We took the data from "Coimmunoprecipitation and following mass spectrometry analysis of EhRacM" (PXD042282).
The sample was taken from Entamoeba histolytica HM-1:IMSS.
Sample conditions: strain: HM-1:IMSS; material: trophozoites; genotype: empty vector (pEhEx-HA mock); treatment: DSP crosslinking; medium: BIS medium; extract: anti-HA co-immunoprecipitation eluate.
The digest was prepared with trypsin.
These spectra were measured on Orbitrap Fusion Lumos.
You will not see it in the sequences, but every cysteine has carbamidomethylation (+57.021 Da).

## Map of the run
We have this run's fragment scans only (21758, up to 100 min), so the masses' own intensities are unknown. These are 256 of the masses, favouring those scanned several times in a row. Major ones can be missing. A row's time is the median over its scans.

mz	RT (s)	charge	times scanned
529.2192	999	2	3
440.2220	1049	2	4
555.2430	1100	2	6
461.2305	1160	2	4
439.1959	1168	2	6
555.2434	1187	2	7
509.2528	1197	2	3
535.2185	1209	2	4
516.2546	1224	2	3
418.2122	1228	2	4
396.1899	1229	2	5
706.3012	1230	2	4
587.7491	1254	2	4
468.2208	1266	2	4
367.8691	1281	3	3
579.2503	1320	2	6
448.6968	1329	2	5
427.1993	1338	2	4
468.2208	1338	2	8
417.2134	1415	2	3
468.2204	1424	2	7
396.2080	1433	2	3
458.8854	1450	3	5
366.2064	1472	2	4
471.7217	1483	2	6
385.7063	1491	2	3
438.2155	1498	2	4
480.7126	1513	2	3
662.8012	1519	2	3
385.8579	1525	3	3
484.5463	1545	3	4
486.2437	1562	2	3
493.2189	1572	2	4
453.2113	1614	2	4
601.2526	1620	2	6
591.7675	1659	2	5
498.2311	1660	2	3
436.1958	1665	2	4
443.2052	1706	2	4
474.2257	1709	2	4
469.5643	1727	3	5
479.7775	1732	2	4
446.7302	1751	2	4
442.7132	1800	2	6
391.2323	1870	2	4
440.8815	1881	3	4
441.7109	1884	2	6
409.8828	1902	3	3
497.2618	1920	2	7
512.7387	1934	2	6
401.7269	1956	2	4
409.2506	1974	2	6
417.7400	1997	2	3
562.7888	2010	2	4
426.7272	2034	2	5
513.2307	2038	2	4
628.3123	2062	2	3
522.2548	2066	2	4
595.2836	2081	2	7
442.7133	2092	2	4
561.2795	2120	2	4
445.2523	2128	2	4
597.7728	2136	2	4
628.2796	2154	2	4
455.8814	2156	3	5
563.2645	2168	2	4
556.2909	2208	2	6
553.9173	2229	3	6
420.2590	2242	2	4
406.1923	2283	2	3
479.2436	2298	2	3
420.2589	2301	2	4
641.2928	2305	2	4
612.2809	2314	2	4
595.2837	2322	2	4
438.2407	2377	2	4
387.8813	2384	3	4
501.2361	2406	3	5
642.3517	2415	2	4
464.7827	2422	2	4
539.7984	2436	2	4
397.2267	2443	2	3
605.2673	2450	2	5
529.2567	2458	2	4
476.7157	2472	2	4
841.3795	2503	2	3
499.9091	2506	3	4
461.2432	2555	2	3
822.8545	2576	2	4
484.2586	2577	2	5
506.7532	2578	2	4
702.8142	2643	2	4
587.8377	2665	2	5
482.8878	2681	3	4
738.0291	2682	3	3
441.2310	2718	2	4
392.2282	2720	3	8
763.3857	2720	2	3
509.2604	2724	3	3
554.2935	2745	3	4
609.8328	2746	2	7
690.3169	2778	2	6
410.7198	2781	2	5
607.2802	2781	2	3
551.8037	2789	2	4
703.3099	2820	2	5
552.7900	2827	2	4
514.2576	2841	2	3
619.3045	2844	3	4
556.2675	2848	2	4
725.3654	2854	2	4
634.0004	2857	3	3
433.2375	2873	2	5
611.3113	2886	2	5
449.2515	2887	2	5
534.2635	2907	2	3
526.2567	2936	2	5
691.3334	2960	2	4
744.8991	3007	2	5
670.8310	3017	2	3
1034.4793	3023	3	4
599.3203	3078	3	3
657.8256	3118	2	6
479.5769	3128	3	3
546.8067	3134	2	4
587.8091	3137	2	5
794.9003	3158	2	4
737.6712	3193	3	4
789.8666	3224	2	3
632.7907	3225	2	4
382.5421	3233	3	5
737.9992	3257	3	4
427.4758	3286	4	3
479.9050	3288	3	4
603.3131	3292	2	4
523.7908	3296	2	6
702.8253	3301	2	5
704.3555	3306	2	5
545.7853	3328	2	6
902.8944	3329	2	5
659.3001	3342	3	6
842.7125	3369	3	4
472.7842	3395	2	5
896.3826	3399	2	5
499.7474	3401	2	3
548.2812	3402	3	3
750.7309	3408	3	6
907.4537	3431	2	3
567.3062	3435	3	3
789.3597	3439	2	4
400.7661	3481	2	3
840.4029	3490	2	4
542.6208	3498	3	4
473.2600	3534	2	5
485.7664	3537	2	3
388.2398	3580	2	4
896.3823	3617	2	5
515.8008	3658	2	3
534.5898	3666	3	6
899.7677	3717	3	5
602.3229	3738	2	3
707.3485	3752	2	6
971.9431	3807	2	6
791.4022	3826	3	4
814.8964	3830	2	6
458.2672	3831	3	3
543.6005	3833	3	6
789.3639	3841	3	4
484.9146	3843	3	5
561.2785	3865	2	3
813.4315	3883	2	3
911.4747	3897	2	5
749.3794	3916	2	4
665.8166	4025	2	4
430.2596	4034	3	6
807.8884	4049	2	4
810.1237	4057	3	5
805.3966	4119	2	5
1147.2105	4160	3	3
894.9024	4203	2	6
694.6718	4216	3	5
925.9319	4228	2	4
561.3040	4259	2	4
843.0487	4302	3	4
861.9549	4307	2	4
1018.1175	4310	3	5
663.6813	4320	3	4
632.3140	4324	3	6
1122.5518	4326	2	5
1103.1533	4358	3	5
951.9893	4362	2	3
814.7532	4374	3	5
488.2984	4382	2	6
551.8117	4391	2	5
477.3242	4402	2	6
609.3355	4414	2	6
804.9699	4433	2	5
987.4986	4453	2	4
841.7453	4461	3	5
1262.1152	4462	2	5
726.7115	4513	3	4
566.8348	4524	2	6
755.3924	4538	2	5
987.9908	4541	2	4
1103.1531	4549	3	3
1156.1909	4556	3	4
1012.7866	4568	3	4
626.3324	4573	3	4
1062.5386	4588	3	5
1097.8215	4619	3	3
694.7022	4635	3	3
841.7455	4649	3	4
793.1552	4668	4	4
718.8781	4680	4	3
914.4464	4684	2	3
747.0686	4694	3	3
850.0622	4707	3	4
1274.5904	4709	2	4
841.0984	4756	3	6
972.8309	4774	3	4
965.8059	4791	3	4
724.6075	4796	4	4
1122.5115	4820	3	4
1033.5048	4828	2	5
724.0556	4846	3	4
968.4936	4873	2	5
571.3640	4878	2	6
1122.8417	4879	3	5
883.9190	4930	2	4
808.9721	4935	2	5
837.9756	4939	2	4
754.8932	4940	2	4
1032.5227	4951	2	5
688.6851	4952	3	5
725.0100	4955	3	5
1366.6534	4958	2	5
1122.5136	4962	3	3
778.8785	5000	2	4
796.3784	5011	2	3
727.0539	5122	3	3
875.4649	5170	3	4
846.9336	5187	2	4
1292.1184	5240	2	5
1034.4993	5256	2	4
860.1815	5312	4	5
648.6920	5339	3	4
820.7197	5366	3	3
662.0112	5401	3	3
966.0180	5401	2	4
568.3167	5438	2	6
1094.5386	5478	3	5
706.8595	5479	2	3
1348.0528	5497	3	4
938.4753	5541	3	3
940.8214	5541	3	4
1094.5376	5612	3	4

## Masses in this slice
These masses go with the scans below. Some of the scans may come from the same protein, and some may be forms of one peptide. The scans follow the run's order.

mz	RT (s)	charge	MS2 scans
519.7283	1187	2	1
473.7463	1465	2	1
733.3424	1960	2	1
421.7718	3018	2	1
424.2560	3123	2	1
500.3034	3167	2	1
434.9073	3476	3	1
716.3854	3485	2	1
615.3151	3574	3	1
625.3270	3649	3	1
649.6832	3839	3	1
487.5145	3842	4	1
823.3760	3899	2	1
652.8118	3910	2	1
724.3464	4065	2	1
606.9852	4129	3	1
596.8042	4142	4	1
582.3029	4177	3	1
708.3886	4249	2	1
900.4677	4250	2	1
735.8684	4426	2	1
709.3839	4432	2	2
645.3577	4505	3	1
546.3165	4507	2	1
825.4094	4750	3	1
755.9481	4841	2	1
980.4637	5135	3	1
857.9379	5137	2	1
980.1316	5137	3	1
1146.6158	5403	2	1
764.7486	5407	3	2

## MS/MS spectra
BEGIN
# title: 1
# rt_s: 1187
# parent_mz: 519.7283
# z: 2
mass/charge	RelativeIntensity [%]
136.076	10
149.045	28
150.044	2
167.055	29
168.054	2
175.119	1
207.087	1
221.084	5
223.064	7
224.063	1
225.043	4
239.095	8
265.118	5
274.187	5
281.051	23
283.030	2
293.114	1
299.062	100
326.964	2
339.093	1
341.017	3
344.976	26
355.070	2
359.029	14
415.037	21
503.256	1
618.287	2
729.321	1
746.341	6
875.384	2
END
Candidates:
1. YEQDNDVR 0.90
Source protein: UTP--glucose-1-phosphate uridylyltransferase (EHI_000440, C4LZ95)
Matched peaks: 136.076 immonium Y, 746.341 y6, 274.187 y2, 265.118 a2, 875.384 y7, 618.287 y5, 503.256 y4, 175.119 y1, 729.321 y6-NH3, 293.114 b2

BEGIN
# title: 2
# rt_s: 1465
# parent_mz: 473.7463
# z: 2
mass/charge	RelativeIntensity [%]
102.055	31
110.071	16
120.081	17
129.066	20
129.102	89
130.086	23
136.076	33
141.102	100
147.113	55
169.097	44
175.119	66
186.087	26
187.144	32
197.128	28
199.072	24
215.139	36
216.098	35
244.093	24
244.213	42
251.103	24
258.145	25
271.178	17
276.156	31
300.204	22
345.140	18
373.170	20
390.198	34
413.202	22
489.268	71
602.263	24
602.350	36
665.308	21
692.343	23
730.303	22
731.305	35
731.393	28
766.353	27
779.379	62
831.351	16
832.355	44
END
Candidates:
1. TNEIVNEK 0.99
Source protein: Uncharacterized protein (EHI_013190, C4LX85)
Matched peaks: 129.102 y1-H2O, 489.268 y4, 147.113 y1, 602.350 y5, 216.098 b2, 390.198 y3, 102.055 immonium E, 276.156 y2, 731.393 y6, 258.145 y2-H2O, 199.072 b2-NH3, 130.086 y1-NH3, 373.170 y3-NH3, 345.140 b3

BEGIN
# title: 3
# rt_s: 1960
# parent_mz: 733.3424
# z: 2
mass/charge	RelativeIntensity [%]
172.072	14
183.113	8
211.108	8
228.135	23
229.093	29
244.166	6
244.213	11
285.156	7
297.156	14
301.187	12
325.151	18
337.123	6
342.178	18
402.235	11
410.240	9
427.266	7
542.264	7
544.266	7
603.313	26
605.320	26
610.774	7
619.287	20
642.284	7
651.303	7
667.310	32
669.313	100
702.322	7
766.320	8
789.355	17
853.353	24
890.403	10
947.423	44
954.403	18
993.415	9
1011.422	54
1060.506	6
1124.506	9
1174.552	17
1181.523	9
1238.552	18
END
Candidates:
1. INGGLGTSM(+15.99)GCTGPK 0.99
Source protein: UTP--glucose-1-phosphate uridylyltransferase (EHI_000440, C4LZ95)
Matched peaks: 1011.422 y10, 947.423 y10-CH4SO, 229.093 NGG internal, 853.353 y8, 228.135 b2, 619.287 y6, 325.151 b4-NH3, 954.403 y9, 1238.552 y13, 342.178 b4, 789.355 y8-CH4SO, 1174.552 y13-CH4SO, 172.072 NG internal, 301.187 y3, 402.235 y4, 890.403 y9-CH4SO, 993.415 y10-H2O, 1124.506 y11, 1181.523 y12, 766.320 y7, 211.108 b2-NH3, 610.774 y13-H2O++, 702.322 y7-CH4SO, 285.156 b3, 1060.506 y11-CH4SO, 244.166 y2

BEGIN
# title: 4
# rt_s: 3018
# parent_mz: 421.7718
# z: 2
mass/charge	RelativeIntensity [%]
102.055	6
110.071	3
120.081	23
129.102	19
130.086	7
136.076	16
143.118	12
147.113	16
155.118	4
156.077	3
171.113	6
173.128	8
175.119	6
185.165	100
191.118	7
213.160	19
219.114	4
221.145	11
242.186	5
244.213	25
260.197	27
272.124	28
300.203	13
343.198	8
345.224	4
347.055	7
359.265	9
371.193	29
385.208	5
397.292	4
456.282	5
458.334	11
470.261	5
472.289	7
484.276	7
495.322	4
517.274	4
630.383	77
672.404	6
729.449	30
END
Candidates:
1. LVGDVVLK 0.99
Source protein: UTP--glucose-1-phosphate uridylyltransferase (EHI_000440, C4LZ95)
Matched peaks: 185.165 a2, 630.383 y6, 729.449 y7, 371.193 VGDV internal, 272.124 VGD internal, 260.197 y2, 213.160 b2, 129.102 y1-H2O, 147.113 y1, 458.334 y4, 359.265 y3, 484.276 b5, 130.086 y1-NH3, 385.208 b4, 456.282 a5, 242.186 a3

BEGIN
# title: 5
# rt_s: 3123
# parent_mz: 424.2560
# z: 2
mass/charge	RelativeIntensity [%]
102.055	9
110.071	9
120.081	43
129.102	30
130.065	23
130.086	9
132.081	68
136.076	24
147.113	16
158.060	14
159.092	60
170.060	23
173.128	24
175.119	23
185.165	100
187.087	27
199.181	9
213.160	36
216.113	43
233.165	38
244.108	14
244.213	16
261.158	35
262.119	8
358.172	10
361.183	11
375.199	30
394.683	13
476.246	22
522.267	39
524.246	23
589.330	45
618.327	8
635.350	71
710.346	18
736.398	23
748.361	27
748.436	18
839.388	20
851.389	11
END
Candidates:
1. VLLFNNK 0.99
Source protein: Uncharacterized protein (EHI_013190, C4LX85)
Matched peaks: 185.165 a2, 635.350 y5, 120.081 immonium F, 522.267 y4, 213.160 b2, 261.158 y2, 375.199 y3, 129.102 y1-H2O, 748.436 y6, 147.113 y1, 358.172 y3-NH3, 130.086 y1-NH3, 618.327 y5-NH3

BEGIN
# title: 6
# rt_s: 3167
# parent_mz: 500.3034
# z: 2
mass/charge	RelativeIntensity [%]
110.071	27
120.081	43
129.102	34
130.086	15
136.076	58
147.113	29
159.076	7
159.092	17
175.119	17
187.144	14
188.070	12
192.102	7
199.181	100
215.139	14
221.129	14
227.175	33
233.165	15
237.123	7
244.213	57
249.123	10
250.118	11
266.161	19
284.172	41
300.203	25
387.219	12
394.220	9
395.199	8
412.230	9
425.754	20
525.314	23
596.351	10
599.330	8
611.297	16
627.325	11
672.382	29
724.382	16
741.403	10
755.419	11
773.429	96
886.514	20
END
Candidates:
1. ILTFLQHK 0.99
Source protein: UTP--glucose-1-phosphate uridylyltransferase (EHI_000440, C4LZ95)
Matched peaks: 199.181 a2, 773.429 y6, 120.081 immonium F, 284.172 y2, 129.102 y1-H2O, 227.175 b2, 672.382 y5, 147.113 y1, 110.071 immonium H, 525.314 y4, 886.514 y7, 266.161 y2-H2O, 130.086 y1-NH3, 215.139 LT internal, 187.144 LT-CO internal, 221.129 TF-CO internal, 387.219 y6++, 755.419 y6-H2O, 249.123 TF internal, 412.230 y3, 394.220 y3-H2O

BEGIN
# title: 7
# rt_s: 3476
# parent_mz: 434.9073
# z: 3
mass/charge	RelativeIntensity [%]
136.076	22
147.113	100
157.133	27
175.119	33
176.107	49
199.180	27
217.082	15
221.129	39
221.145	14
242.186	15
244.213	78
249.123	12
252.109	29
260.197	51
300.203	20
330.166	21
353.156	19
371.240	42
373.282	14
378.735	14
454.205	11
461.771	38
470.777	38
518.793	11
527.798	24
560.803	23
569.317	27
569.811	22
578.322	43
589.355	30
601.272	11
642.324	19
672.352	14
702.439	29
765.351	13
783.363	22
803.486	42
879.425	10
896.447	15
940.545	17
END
Candidates:
1. FTNHTLSEILK 0.99
Source protein: Uncharacterized protein (EHI_013190, C4LX85)
Matched peaks: 147.113 y1, 260.197 y2, 578.322 y10++, 803.486 y7, 221.129 a2, 461.771 y8-H2O++, 470.777 y8++, 589.355 y5, 702.439 y6, 252.109 NH internal, 569.317 y10-H2O++, 527.798 y9++, 569.811 y10-NH3++, 330.166 LSE internal, 353.156 TNH internal, 940.545 y8, 217.082 SE internal, 242.186 y2-H2O, 373.282 y3, 249.123 b2, 518.793 y9-H2O++, 454.205 TNHT internal, 601.272 b5

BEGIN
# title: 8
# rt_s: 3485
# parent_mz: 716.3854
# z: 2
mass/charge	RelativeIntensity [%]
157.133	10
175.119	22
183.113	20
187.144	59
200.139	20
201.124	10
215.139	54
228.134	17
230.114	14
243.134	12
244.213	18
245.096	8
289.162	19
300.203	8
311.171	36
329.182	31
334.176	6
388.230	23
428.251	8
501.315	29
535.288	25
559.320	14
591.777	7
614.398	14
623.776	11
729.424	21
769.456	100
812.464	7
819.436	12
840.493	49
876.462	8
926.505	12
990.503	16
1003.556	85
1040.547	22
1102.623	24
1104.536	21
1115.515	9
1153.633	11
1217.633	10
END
Candidates:
1. TLLNNM(+15.99)DIIVNR 0.99
Source protein: UTP--glucose-1-phosphate uridylyltransferase (EHI_000440, C4LZ95)
Matched peaks: 187.144 a2, 215.139 b2, 501.315 y4, 388.230 y3, 175.119 y1, 1040.547 y9-CH4SO, 729.424 y6, 289.162 y2, 990.503 y8, 614.398 y5, 926.505 y8-CH4SO, 1153.633 y10-CH4SO, 1217.633 y10, 876.462 y7, 812.464 y7-CH4SO
Further peaks fit a co-eluting peptide: VTQVYAPLPSVTR (2+, m/z 715.90): 201.124 b2, 329.182 b3, 428.251 b4, 559.320 y5, 769.456 y7, 840.493 y8, 1003.556 y9, 1102.623 y10

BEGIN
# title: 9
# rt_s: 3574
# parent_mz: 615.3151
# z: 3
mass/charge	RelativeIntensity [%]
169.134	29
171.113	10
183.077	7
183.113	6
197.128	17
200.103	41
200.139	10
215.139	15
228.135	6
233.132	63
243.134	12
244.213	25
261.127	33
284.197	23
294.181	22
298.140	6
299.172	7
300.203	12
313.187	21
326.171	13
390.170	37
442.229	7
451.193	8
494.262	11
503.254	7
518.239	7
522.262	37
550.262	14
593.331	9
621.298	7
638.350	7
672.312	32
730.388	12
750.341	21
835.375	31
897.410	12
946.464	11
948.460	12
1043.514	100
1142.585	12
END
Candidates:
1. M(+15.99)LEIAQVPSEHVAEFK 0.99
Source protein: UTP--glucose-1-phosphate uridylyltransferase (EHI_000440, C4LZ95)
Matched peaks: 1043.514 y9, 233.132 a2, 200.103 AQ internal, 522.262 y9++, 390.170 b3, 261.127 b2, 294.181 y2, 313.187 IAQ internal, 197.128 b2-CH4SO, 215.139 LE-CO internal, 550.262 PSEHV internal, 326.171 b3-CH4SO, 1142.585 y10, 243.134 LE internal, 730.388 y6, 946.464 y8, 494.262 y4, 171.113 VA internal, 200.139 QV-CO internal, 593.331 y5, 451.193 PSEH internal, 299.172 AQV internal, 621.298 PSEHVA internal, 638.350 b6-CH4SO, 503.254 b4, 442.229 EIAQ internal, 228.135 QV internal

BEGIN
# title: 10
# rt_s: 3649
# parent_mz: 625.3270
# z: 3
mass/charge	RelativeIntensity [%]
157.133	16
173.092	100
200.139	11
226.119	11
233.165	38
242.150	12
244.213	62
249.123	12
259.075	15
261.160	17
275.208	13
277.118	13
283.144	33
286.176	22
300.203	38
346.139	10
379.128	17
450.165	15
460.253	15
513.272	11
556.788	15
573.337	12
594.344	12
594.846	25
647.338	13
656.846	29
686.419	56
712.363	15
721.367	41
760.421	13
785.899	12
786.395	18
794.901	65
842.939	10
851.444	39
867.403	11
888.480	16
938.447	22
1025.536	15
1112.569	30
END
Candidates:
1. TALFESISHQIEENKK 0.99
Source protein: Uncharacterized protein (EHI_013190, C4LX85)
Matched peaks: 173.092 b2, 794.901 y13++, 721.367 y12++, 851.444 y14++, 233.165 LF-CO internal, 1112.569 y9, 656.846 y11++, 286.176 b3, 786.395 y13-NH3++, 261.160 LF internal, 888.480 y7, 556.788 y9++, 1025.536 y8, 712.363 y12-H2O++, 277.118 FE internal, 275.208 y2, 647.338 y5, 760.421 y6, 249.123 FE-CO internal, 242.150 QI internal, 785.899 y13-H2O++, 513.272 y8++

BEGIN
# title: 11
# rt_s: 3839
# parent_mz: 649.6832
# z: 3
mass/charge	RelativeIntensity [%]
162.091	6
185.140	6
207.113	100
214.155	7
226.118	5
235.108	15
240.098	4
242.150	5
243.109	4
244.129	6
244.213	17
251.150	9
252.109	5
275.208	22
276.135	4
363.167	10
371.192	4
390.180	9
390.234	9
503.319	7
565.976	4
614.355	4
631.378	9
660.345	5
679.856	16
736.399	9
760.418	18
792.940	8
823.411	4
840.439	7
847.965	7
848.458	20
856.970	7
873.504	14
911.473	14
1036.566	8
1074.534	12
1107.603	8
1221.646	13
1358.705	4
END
Candidates:
1. SFQILHNAYLEQIDKK 0.99
Source protein: UTP--glucose-1-phosphate uridylyltransferase (EHI_000440, C4LZ95)
Matched peaks: 207.113 a2, 275.208 y2, 848.458 y14-NH3++, 760.418 y6, 679.856 y11++, 235.108 b2, 911.473 b8, 873.504 y7, 1221.646 y10, 1074.534 b9, 363.167 b3, 251.150 LH internal, 631.378 y5, 390.234 y3, 736.399 y12++, 792.940 y13++, 1107.603 y9, 1036.566 y8, 214.155 QI-CO internal, 840.439 b7, 847.965 y14-H2O++, 503.319 y4, 856.970 y14++, 244.129 DK internal, 252.109 HN internal, 242.150 QI internal, 1358.705 y11, 371.192 LEQ internal, 276.135 FQ internal, 614.355 y5-NH3, 823.411 b7-NH3

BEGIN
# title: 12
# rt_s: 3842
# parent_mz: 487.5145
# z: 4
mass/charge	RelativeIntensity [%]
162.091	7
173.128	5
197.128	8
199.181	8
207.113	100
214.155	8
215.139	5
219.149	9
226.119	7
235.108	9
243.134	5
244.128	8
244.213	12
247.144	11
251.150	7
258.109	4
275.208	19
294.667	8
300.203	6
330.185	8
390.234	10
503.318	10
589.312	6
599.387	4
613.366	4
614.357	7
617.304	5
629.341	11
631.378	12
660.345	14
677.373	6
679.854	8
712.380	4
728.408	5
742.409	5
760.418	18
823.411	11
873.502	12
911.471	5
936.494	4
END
The same neutral mass as scan 11, in a different charge state and at about the same time. Recurring here: scan 11's b8, y2, y3, y4, y5, y6, y7 and y11++.
Candidates:
1. SFQILHNAYLEQIDKK 0.99
Source protein: UTP--glucose-1-phosphate uridylyltransferase (EHI_000440, C4LZ95)
Matched peaks: 207.113 a2, 275.208 y2, 760.418 y6, 631.378 y5, 873.502 y7, 823.411 b7-NH3, 390.234 y3, 503.318 y4, 235.108 b2, 679.854 y11++, 244.128 DK internal, 251.150 LH internal, 243.134 LE internal, 742.409 y6-H2O, 215.139 LE-CO internal, 911.471 b8, 613.366 y5-H2O, 258.109 EQ internal

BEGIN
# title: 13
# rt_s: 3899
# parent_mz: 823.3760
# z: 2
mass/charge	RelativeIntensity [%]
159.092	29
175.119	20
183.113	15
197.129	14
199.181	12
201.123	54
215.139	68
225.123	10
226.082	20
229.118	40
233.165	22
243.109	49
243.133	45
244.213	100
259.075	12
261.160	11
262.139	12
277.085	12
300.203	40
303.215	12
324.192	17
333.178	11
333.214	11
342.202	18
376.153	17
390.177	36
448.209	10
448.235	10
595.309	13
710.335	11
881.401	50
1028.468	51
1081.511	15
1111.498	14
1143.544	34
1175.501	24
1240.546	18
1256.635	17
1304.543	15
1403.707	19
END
Candidates:
1. EIVEM(+15.99)FGNDFDSVK 0.99
Source protein: Uncharacterized protein (EHI_013190, C4LX85)
Matched peaks: 215.139 a2, 1028.468 y9, 881.401 y8, 243.133 b2, 1175.501 y10, 1240.546 y11-CH4SO, 342.202 b3, 324.192 b3-H2O, 376.153 VEM(+15.99) internal, 1304.543 y11, 1111.498 y10-CH4SO, 595.309 y5, 710.335 y6, 333.214 y3, 225.123 b2-H2O, 448.235 y4

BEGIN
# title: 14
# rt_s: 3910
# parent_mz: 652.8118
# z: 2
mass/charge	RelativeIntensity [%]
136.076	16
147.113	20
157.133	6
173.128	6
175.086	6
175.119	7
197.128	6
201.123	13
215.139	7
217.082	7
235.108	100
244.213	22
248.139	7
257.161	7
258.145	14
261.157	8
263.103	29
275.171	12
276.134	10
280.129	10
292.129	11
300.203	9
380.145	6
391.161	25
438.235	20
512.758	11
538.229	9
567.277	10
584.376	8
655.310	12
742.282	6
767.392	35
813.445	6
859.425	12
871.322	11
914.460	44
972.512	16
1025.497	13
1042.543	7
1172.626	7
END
Candidates:
1. DFQFISEYQK 0.99
Source protein: UTP--glucose-1-phosphate uridylyltransferase (EHI_000440, C4LZ95)
Matched peaks: 235.108 a2, 914.460 y7, 767.392 y6, 263.103 b2, 391.161 b3, 147.113 y1, 438.235 y3, 136.076 immonium Y, 258.145 y2-NH3, 1025.497 y8-NH3, 201.123 IS internal, 275.171 y2, 512.758 y8-H2O++, 292.129 YQ internal, 567.277 y4, 276.134 FQ internal, 538.229 b4, 248.139 FQ-CO internal, 217.082 SE internal, 257.161 y2-H2O, 380.145 SEY internal, 173.128 IS-CO internal
Further peaks fit a co-eluting peptide: CSHELDELGVDNPLLNK (3+, m/z 651.65): 261.157 y2, 584.376 y5, 742.282 b6, 813.445 y7, 871.322 b7

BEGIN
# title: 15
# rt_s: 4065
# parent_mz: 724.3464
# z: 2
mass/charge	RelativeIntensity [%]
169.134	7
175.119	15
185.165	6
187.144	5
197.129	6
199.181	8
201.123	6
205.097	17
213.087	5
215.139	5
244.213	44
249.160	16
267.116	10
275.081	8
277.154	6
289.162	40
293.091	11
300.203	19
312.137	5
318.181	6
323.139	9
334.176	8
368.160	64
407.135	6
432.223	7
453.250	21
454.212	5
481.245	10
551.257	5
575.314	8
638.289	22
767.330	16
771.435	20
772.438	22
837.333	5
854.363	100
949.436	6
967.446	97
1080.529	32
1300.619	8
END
Candidates:
1. FGYIISESFDNR 0.99
Source protein: Uncharacterized protein (EHI_013190, C4LX85)
Matched peaks: 854.363 y7, 967.446 y8, 368.160 b3, 289.162 y2, 1080.529 y9, 638.289 y5, 453.250 a4, 205.097 b2, 249.160 YI-CO internal, 767.330 y6, 175.119 y1, 481.245 b4, 1300.619 y11, 334.176 GYI internal, 277.154 YI internal, 201.123 IS internal, 949.436 y8-H2O, 551.257 y4, 837.333 y7-NH3

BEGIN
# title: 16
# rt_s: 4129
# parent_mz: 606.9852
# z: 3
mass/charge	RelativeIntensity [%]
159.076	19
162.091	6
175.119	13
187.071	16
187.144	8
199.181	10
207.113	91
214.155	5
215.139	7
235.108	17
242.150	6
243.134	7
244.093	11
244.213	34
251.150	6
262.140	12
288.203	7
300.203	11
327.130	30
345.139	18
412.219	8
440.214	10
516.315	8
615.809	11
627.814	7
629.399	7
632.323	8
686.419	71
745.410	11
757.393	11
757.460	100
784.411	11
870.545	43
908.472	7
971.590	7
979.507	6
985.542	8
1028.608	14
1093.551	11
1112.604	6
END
Against scan 11, the neutral mass is about 128.09 Da lighter. Shared peaks include scan 11's b2. Moved by the same mass: that scan's y3 to 262.140 (y2 here), y6 to 632.323 (y5 here), y7 to 745.410 (y6 here), y8 to 908.472 (y7 here), y9 to 979.507 (y8 here).
Candidates:
1. SFQILHNAYLEQIDK 0.99
Source protein: UTP--glucose-1-phosphate uridylyltransferase (EHI_000440, C4LZ95)
Matched peaks: 207.113 a2, 235.108 b2, 262.140 y2, 745.410 y6, 784.411 y13-NH3++, 1093.551 y9, 615.809 y10++, 632.323 y5, 908.472 y7, 979.507 y8
Further peaks fit a co-eluting peptide: DAGTIAGLEVLR (2+, m/z 607.84): 175.119 y1, 187.071 b2, 244.093 b3, 288.203 y2, 345.139 b4, 516.315 y4, 629.399 y5, 686.419 y6, 757.460 y7, 870.545 y8, 971.590 y9, 1028.608 y10

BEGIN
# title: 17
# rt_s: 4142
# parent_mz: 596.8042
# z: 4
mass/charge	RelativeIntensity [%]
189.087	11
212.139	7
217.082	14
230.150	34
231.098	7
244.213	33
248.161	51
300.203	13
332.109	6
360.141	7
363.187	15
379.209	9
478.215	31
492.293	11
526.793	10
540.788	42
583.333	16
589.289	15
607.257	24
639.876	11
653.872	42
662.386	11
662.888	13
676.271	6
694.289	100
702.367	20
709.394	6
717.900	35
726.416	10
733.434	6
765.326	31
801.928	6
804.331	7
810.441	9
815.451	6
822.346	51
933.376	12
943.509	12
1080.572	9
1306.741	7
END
Candidates:
1. TKTEEIIQHLLQQGASEDDTK 0.99
Source protein: UTP--glucose-1-phosphate uridylyltransferase (EHI_000440, C4LZ95)
Matched peaks: 694.289 y6, 248.161 y2, 822.346 y8, 540.788 b9++, 653.872 b11++, 717.900 b12++, 230.150 b2, 765.326 y7, 478.215 y4, 607.257 y5, 702.367 b6, 589.289 b5, 363.187 y3, 217.082 SE internal, 943.509 b8, 933.376 y9-NH3, 492.293 IIQH internal, 189.087 SE-CO internal, 810.441 b14++, 1080.572 b9, 379.209 IQH internal, 231.098 y4-NH3++, 804.331 y8-H2O, 360.141 TEE internal, 212.139 b2-H2O, 1306.741 b11, 709.394 b12-NH3++, 801.928 b14-NH3++, 332.109 SED internal, 815.451 b7

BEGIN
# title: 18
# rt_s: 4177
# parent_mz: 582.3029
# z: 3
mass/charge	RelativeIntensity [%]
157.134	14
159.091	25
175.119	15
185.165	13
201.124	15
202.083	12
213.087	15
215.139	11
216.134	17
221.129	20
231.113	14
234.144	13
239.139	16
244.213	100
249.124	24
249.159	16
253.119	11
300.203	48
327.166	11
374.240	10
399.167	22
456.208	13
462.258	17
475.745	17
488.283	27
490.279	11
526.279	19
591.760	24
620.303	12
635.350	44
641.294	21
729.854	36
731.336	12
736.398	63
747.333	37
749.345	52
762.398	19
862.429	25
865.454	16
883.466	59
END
Candidates:
1. SKEFQEIFTFNNIK 0.99
Source protein: Uncharacterized protein (EHI_013190, C4LX85)
Matched peaks: 736.398 y6, 883.466 y7, 749.345 b6, 635.350 y5, 488.283 y4, 862.429 b7, 216.134 b2, 865.454 y7-H2O, 620.303 b5, 731.336 b6-H2O, 327.166 b3-H2O, 374.240 y3

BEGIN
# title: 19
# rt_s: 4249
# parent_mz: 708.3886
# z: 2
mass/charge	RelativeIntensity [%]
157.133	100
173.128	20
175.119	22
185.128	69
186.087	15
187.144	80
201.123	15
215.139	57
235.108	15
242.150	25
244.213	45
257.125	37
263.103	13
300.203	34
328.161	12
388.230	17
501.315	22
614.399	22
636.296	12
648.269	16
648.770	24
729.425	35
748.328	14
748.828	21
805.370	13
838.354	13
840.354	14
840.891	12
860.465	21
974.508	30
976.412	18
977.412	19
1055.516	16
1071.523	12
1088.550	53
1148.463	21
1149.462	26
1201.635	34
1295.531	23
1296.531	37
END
Relative to scan 8, this peptide measures about 15.99 Da lighter. The peaks in common include that scan's b2, y1, y3, y4, y5 and y6. Shifted by that mass: that scan's y7 to 860.465, y8 to 974.508, y10 to 1201.635.
Candidates:
1. TLLNNMDIIVNR 0.99
Source protein: UTP--glucose-1-phosphate uridylyltransferase (EHI_000440, C4LZ95)
Matched peaks: 187.144 a2, 215.139 b2, 1088.550 y9, 729.425 y6, 1201.635 y10, 974.508 y8, 614.399 y5, 501.315 y4, 175.119 y1, 860.465 y7, 388.230 y3, 1071.523 y9-NH3

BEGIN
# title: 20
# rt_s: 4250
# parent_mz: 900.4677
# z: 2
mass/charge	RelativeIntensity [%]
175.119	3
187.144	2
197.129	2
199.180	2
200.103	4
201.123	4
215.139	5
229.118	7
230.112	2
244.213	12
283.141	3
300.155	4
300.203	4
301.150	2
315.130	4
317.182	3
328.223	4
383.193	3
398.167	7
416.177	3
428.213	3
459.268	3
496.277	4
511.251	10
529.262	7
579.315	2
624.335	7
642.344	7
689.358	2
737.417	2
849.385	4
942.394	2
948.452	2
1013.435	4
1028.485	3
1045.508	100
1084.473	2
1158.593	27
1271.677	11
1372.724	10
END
Candidates:
1. IDAQTLLPVCTELNGR 0.99
Source protein: UTP--glucose-1-phosphate uridylyltransferase (EHI_000440, C4LZ95)
Matched peaks: 1045.508 y9, 1158.593 y10, 1271.677 y11, 1372.724 y12, 511.251 b5-H2O, 624.335 b6-H2O, 642.344 b6, 529.262 b5, 229.118 b2, 215.139 TL internal, 200.103 AQ internal, 849.385 y7, 328.223 TLL internal, 315.130 DAQ internal, 201.123 a2, 300.155 b3, 175.119 y1, 1028.485 y9-NH3, 428.213 b4, 416.177 DAQT internal, 283.141 AQT-H2O internal, 459.268 y4, 301.150 AQT internal, 197.129 PV internal, 230.112 QT internal, 689.358 y6, 948.452 y8, 737.417 b7-H2O, 187.144 TL-CO internal

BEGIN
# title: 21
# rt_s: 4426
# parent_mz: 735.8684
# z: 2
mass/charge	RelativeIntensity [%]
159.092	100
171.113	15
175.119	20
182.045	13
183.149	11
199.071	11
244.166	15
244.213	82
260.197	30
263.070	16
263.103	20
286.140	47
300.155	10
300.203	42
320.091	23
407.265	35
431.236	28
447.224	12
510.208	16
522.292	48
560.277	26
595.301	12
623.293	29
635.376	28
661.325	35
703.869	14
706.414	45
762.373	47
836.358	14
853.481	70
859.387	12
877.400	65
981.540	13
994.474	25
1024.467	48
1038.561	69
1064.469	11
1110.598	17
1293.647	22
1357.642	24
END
Candidates:
1. IGDM(+15.99)GQFAIDFIK 0.99
Source protein: Uncharacterized protein (EHI_013190, C4LX85)
Matched peaks: 853.481 y7, 1038.561 y9, 522.292 y4, 286.140 b3, 706.414 y6, 407.265 y3, 260.197 y2, 635.376 y5, 1357.642 y12, 320.091 GDM(+15.99) internal, 1293.647 y12-CH4SO, 171.113 b2, 836.358 b8, 703.869 precursor-CH4SO++, 981.540 y8, 447.224 FAID internal, 1064.469 b10, 300.155 AID internal

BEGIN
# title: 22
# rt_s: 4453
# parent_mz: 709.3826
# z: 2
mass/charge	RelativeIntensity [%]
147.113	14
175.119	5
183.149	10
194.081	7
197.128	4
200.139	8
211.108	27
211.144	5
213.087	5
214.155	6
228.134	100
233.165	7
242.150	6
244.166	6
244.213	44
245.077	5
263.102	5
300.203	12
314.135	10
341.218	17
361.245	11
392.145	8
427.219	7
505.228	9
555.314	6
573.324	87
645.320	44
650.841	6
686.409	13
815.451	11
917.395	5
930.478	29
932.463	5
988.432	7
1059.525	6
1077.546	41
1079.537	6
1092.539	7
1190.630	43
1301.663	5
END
Candidates:
1. VQLFDEIPDTLK 0.99
Source protein: Uncharacterized protein (EHI_013190, C4LX85)
Matched peaks: 228.134 b2, 573.324 y5, 1190.630 y10, 1077.546 y9, 930.478 y8, 211.108 b2-NH3, 341.218 b3, 147.113 y1, 686.409 y6, 815.451 y7, 361.245 y3, 314.135 PDT internal, 183.149 IP-CO internal, 505.228 LFDE internal, 200.139 a2, 392.145 FDE internal, 427.219 IPDT internal, 214.155 QL-CO internal, 555.314 y5-H2O, 650.841 y11-H2O++, 242.150 QL internal, 245.077 DE internal, 1301.663 y11-NH3, 211.144 IP internal, 213.087 PD internal, 263.102 FD internal

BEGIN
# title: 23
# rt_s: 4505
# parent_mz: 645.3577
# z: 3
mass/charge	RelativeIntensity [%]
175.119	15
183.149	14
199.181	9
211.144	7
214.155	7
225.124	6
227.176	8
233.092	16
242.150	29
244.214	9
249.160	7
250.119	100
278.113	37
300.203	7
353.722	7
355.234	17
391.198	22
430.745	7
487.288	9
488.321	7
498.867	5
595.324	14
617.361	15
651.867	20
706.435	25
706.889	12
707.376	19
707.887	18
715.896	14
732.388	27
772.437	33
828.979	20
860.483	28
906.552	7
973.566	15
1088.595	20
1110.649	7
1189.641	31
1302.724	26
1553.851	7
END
Candidates:
1. NYILQLTDIKDESLIR 0.99
Source protein: Uncharacterized protein (EHI_013190, C4LX85)
Matched peaks: 250.119 a2, 278.113 b2, 772.437 y13++, 1189.641 y10, 242.150 LQ internal, 860.483 y7, 732.388 y6, 1302.724 y11, 391.198 b3, 828.979 y14++, 1088.595 y9, 651.867 y11++, 707.376 y12-NH3++, 355.234 ILQ internal, 973.566 y8, 617.361 y5, 175.119 y1, 715.896 y12++, 595.324 y10++, 706.889 y12-H2O++, 487.288 y8++, 199.181 IL-CO internal, 227.176 IL internal, 488.321 y4, 214.155 LQ-CO internal, 430.745 y7++

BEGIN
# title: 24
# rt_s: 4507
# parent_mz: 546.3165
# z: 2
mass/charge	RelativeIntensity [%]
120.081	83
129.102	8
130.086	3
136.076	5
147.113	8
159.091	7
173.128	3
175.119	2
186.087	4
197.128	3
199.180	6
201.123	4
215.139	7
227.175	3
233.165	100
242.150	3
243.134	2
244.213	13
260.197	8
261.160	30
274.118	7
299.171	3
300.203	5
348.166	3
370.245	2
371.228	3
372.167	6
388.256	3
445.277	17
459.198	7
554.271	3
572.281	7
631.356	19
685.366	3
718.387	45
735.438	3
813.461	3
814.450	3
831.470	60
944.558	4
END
Candidates:
1. FIISWGQLK 0.99
Source protein: Uncharacterized protein (EHI_013190, C4LX85)
Matched peaks: 233.165 a2, 120.081 immonium F, 831.470 y7, 718.387 y6, 261.160 b2, 631.356 y5, 445.277 y4, 260.197 y2, 129.102 y1-H2O, 147.113 y1, 274.118 SW internal, 159.091 immonium W, 459.198 SWGQ internal, 372.167 WGQ internal, 199.180 II-CO internal, 186.087 GQ internal, 201.123 IS internal, 944.558 y8, 130.086 y1-NH3, 813.461 y7-H2O, 371.228 y3-NH3, 173.128 IS-CO internal, 242.150 QL internal, 299.171 GQL internal, 388.256 y3, 814.450 y7-NH3, 227.175 II internal, 370.245 y3-H2O

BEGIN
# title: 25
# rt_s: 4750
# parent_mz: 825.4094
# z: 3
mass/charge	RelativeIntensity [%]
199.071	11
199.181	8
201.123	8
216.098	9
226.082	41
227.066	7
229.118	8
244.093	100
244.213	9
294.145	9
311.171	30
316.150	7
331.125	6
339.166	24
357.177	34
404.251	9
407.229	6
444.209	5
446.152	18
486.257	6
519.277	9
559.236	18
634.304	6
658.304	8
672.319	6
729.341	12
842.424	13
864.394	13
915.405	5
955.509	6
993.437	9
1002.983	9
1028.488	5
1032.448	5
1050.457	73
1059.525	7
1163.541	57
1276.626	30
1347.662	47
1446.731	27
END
Candidates:
1. ENIIDQSDIVAIIGETEDDKEK 0.99
Source protein: Uncharacterized protein (EHI_013190, C4LX85)
Matched peaks: 244.093 b2, 1050.457 y9, 1163.541 y10, 1347.662 y12, 226.082 b2-H2O, 357.177 b3, 1276.626 y11, 1446.731 y13, 339.166 b3-H2O, 446.152 DQSD internal, 864.394 y7, 993.437 y8, 519.277 y4, 1002.983 y18++, 216.098 a2, 404.251 y3, 201.123 ID-CO internal, 229.118 ID internal, 1059.525 y19++, 316.150 SDI internal, 227.066 b2-NH3, 634.304 y5, 331.125 DQS internal, 915.405 b8, 1028.488 b9, 1032.448 y9-H2O, 444.209 IDQS internal

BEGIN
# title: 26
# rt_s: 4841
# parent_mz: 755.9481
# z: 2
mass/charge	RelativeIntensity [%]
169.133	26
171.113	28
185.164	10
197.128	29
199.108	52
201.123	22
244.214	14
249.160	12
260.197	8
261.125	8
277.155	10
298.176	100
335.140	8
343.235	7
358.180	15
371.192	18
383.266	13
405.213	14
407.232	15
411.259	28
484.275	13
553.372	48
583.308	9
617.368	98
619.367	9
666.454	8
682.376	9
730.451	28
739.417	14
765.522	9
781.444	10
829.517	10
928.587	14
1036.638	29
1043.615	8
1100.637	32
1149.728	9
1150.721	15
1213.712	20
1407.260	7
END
Candidates:
1. TPVIGDVVIPIM(+15.99)LK 0.99
Source protein: Uncharacterized protein (EHI_013190, C4LX85)
Matched peaks: 298.176 b3, 617.368 y5, 199.108 b2, 553.372 y5-CH4SO, 1100.637 y10, 197.128 PV internal, 1036.638 y10-CH4SO, 411.259 b4, 171.113 a2, 730.451 y6, 169.133 PV-CO internal, 1213.712 y11, 371.192 GDVV internal, 358.180 PIM(+15.99) internal, 407.232 y3, 928.587 y8, 383.266 a4, 829.517 y7, 781.444 b8, 583.308 b6, 682.376 b7, 765.522 y7-CH4SO, 1149.728 y11-CH4SO, 261.125 IM(+15.99) internal, 260.197 y2, 666.454 y6-CH4SO, 1043.615 y9, 343.235 y3-CH4SO

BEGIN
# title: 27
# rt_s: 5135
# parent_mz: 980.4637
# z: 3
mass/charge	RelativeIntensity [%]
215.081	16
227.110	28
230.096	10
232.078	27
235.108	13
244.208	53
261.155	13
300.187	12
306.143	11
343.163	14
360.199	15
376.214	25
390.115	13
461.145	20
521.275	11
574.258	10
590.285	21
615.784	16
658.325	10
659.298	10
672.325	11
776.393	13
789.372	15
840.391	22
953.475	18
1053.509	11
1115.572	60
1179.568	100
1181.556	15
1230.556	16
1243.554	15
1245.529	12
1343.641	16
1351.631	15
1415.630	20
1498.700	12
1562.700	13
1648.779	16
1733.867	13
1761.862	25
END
Candidates:
1. ACNDLFIIQ(+0.98)STLFGLNESGHM(+15.99)VDNAR 0.60
2. ACNDLFIIQSTLFGLNESGHM(+15.99)VDNAR at M+1 0.20
Either deamidation, or the instrument picked a heavier isotope.
Source protein: UTP--glucose-1-phosphate uridylyltransferase (EHI_000440, C4LZ95), if the peptide is right
Matched peaks (best match): 232.078 b2, 461.145 b4, 1415.630 y13, 360.199 y3, 1351.631 y13-CH4SO, 1562.700 y14, 1245.529 y11, 1498.700 y14-CH4SO, 1053.509 y19++

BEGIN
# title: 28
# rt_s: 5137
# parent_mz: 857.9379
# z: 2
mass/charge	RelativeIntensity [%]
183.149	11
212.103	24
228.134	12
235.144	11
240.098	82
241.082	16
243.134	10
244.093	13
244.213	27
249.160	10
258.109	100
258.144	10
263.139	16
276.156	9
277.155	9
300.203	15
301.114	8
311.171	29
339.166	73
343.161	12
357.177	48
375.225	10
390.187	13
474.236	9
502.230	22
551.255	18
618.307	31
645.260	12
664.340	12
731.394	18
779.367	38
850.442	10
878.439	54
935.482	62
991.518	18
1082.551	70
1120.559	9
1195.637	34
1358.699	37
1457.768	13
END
Candidates:
1. EQVYLFGFINEVEK 0.99
Source protein: Uncharacterized protein (EHI_013190, C4LX85)
Matched peaks: 258.109 b2, 240.098 b2-H2O, 339.166 b3-H2O, 1082.551 y9, 935.482 y8, 357.177 b3, 1358.699 y11, 1195.637 y10, 618.307 y5, 502.230 b4-H2O, 731.394 y6, 241.082 b2-NH3, 263.139 VY internal, 1457.768 y12, 244.093 NE internal, 343.161 NEV internal, 228.134 QV internal, 235.144 VY-CO internal, 258.144 y2-H2O, 249.160 YL-CO internal, 375.225 y3, 277.155 YL internal, 276.156 y2

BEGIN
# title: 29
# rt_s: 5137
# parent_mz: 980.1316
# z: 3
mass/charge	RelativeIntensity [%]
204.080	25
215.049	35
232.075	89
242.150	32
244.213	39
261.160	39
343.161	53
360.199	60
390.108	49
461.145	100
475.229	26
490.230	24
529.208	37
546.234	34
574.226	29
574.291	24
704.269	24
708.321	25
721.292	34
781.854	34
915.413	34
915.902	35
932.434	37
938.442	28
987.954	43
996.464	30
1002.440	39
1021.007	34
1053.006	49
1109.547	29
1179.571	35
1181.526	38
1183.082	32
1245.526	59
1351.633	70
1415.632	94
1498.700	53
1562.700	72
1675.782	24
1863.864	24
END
Candidates:
1. ACNDLFIIQSTLFGLNESGHM(+15.99)VDNAR 0.99
Source protein: UTP--glucose-1-phosphate uridylyltransferase (EHI_000440, C4LZ95)
Matched peaks: 461.145 b4, 1415.632 y13, 232.075 b2, 1562.700 y14, 1351.633 y13-CH4SO, 360.199 y3, 1245.526 y11, 343.161 NDL internal, 1498.700 y14-CH4SO, 390.108 CND internal, 1053.006 y19++, 987.954 y18-NH3++, 261.160 LF internal, 1002.440 y9, 1181.526 y11-CH4SO, 932.434 y17++, 781.854 y14++, 546.234 a5, 915.413 y8, 721.292 b6, 1021.007 y19-CH4SO++, 1183.082 y21++, 242.150 IQ internal, 996.464 y18++, 574.226 b5, 938.442 y9-CH4SO, 475.229 y4, 204.080 a2, 708.321 y13++, 704.269 b6-NH3, 1863.864 y17, 1675.782 y15, 490.230 NDLF internal, 574.291 y5

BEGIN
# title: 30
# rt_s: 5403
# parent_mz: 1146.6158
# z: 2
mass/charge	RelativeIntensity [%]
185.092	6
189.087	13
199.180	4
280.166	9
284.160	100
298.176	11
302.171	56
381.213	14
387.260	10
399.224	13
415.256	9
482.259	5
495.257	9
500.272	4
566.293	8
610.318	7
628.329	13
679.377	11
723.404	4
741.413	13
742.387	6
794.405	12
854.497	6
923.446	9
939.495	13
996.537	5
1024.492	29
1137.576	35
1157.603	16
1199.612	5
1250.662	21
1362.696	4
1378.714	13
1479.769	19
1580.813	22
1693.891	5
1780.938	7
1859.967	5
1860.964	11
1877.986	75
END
Candidates:
1. TSIIPSLTTQIITEDLANSFK 0.99
Source protein: Uncharacterized protein (EHI_013190, C4LX85)
Matched peaks: 284.160 b3-H2O, 1877.986 y17, 302.171 b3, 1137.576 y10, 1024.492 y9, 1580.813 y14, 1250.662 y11, 1479.769 y13, 381.213 y3, 189.087 b2, 399.224 PSLT internal, 1378.714 y12, 939.495 y17++, 628.329 PSLTTQ internal, 794.405 y7, 679.377 y6, 298.176 IPS internal, 1860.964 y17-NH3, 387.260 a4, 415.256 b4, 495.257 y4, 280.166 IPS-H2O internal, 923.446 y8, 566.293 y5, 1780.938 y16, 185.092 PS internal, 1859.967 y17-H2O, 1693.891 y15, 500.272 PSLTT internal

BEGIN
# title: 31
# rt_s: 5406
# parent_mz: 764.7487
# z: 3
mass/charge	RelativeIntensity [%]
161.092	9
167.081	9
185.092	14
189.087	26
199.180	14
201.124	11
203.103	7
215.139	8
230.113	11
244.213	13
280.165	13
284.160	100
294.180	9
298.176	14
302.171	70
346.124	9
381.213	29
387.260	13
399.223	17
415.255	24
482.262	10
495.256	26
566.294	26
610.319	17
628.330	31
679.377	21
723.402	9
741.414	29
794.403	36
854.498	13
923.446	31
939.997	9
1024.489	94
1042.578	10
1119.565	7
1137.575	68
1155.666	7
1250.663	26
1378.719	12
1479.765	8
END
Same neutral mass as scan 30, in a different charge state and at about the same time. Recurring here: that scan's y6, y7, y8, y9, y10, y11, y12 and y13.
Candidates:
1. TSIIPSLTTQIITEDLANSFK 0.99
Source protein: Uncharacterized protein (EHI_013190, C4LX85)
Matched peaks: 284.160 b3-H2O, 1024.489 y9, 302.171 b3, 1137.575 y10, 794.403 y7, 923.446 y8, 628.330 PSLTTQ internal, 381.213 y3, 566.294 y5, 495.256 y4, 189.087 b2, 1250.663 y11, 415.255 b4, 679.377 y6, 399.223 PSLT internal, 298.176 IPS internal, 185.092 PS internal, 280.165 IPS-H2O internal, 387.260 a4, 1378.719 y12, 201.124 SI internal, 230.113 TQ internal, 1042.578 b10, 161.092 a2, 346.124 TED internal, 294.180 y2, 167.081 PS-H2O internal, 215.139 LT internal, 1479.765 y13, 1119.565 y10-H2O, 203.103 TT internal, 1155.666 b11

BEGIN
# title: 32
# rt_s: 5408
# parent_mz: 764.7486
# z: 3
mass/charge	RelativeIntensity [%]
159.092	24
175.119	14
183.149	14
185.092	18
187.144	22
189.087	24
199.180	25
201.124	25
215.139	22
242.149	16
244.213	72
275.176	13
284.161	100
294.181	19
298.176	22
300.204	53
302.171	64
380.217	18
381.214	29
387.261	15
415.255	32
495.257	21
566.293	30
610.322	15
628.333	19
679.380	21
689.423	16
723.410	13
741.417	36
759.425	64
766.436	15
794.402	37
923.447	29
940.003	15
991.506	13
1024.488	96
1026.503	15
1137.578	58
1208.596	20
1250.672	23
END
The same precursor as scan 31 and at about the same time. The peaks in common include scan 31's y4, y5, y6, y7, y8, y9, y10 and y11.
Candidates:
1. TSIIPSLTTQIITEDLANSFK 0.99
Source protein: Uncharacterized protein (EHI_013190, C4LX85)
Matched peaks: 284.161 b3-H2O, 1024.488 y9, 302.171 b3, 1137.578 y10, 794.402 y7, 415.255 b4, 566.293 y5, 381.214 y3, 923.447 y8, 201.124 SI internal, 189.087 b2, 1250.672 y11, 215.139 LT internal, 298.176 IPS internal, 187.144 LT-CO internal, 495.257 y4, 679.380 y6, 294.181 y2, 628.333 PSLTTQ internal, 185.092 PS internal, 242.149 QI internal, 387.261 a4

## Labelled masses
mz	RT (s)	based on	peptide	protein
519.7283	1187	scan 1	YEQDNDVR	UTP--glucose-1-phosphate uridylyltransferase (C4LZ95)
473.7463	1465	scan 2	TNEIVNEK	Uncharacterized protein (C4LX85)
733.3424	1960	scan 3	INGGLGTSM(+15.99)GCTGPK	UTP--glucose-1-phosphate uridylyltransferase (C4LZ95)
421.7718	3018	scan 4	LVGDVVLK	UTP--glucose-1-phosphate uridylyltransferase (C4LZ95)
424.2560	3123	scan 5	VLLFNNK	Uncharacterized protein (C4LX85)
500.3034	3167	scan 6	ILTFLQHK	UTP--glucose-1-phosphate uridylyltransferase (C4LZ95)
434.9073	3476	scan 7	FTNHTLSEILK	Uncharacterized protein (C4LX85)
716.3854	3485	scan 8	TLLNNM(+15.99)DIIVNR	UTP--glucose-1-phosphate uridylyltransferase (C4LZ95)
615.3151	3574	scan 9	M(+15.99)LEIAQVPSEHVAEFK	UTP--glucose-1-phosphate uridylyltransferase (C4LZ95)
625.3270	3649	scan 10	TALFESISHQIEENKK	Uncharacterized protein (C4LX85)
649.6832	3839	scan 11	SFQILHNAYLEQIDKK	UTP--glucose-1-phosphate uridylyltransferase (C4LZ95)
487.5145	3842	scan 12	SFQILHNAYLEQIDKK	UTP--glucose-1-phosphate uridylyltransferase (C4LZ95)
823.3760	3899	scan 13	EIVEM(+15.99)FGNDFDSVK	Uncharacterized protein (C4LX85)
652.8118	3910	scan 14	DFQFISEYQK	UTP--glucose-1-phosphate uridylyltransferase (C4LZ95)
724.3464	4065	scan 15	FGYIISESFDNR	Uncharacterized protein (C4LX85)
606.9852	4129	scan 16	SFQILHNAYLEQIDK	UTP--glucose-1-phosphate uridylyltransferase (C4LZ95)
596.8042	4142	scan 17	TKTEEIIQHLLQQGASEDDTK	UTP--glucose-1-phosphate uridylyltransferase (C4LZ95)
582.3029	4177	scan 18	SKEFQEIFTFNNIK	Uncharacterized protein (C4LX85)
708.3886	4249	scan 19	TLLNNMDIIVNR	UTP--glucose-1-phosphate uridylyltransferase (C4LZ95)
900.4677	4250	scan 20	IDAQTLLPVCTELNGR	UTP--glucose-1-phosphate uridylyltransferase (C4LZ95)
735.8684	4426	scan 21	IGDM(+15.99)GQFAIDFIK	Uncharacterized protein (C4LX85)
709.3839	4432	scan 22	VQLFDEIPDTLK	Uncharacterized protein (C4LX85)
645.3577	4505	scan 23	NYILQLTDIKDESLIR	Uncharacterized protein (C4LX85)
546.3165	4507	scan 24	FIISWGQLK	Uncharacterized protein (C4LX85)
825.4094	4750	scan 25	ENIIDQSDIVAIIGETEDDKEK	Uncharacterized protein (C4LX85)
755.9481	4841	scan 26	TPVIGDVVIPIM(+15.99)LK	Uncharacterized protein (C4LX85)
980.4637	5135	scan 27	ACNDLFIIQ(+0.98)STLFGLNESGHM(+15.99)VDNAR (uncertain)	UTP--glucose-1-phosphate uridylyltransferase (C4LZ95), if the peptide is right
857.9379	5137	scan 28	EQVYLFGFINEVEK	Uncharacterized protein (C4LX85)
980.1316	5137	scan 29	ACNDLFIIQSTLFGLNESGHM(+15.99)VDNAR	UTP--glucose-1-phosphate uridylyltransferase (C4LZ95)
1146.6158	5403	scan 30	TSIIPSLTTQIITEDLANSFK	Uncharacterized protein (C4LX85)
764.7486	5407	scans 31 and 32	TSIIPSLTTQIITEDLANSFK	Uncharacterized protein (C4LX85)

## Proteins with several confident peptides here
- Scans 1, 3, 4, 6, 8, 9, 11, 12, 14, 16, 17, 19, 20 and 29: 12 peptides of UTP--glucose-1-phosphate uridylyltransferase (EHI_000440, C4LZ95). These scans cover residues 8-28, 32-47, 91-105, 156-171, 175-190, 276-291, 319-330, 370-395, 409-418 and 446-453 of its 474 residues. Scan 27 may belong here too.
- Scans 2, 5, 7, 10, 13, 15, 18, 21, 22, 23, 24, 25, 26, 28, 30, 31 and 32: 15 peptides of Uncharacterized protein (EHI_013190, C4LX85). These scans cover residues 9-20, 50-64, 203-216, 233-241, 317-330, 386-401, 408-429, 459-479, 592-605, 641-656, 669-681, 733-746, 752-763 and 780-790 of its 853 residues.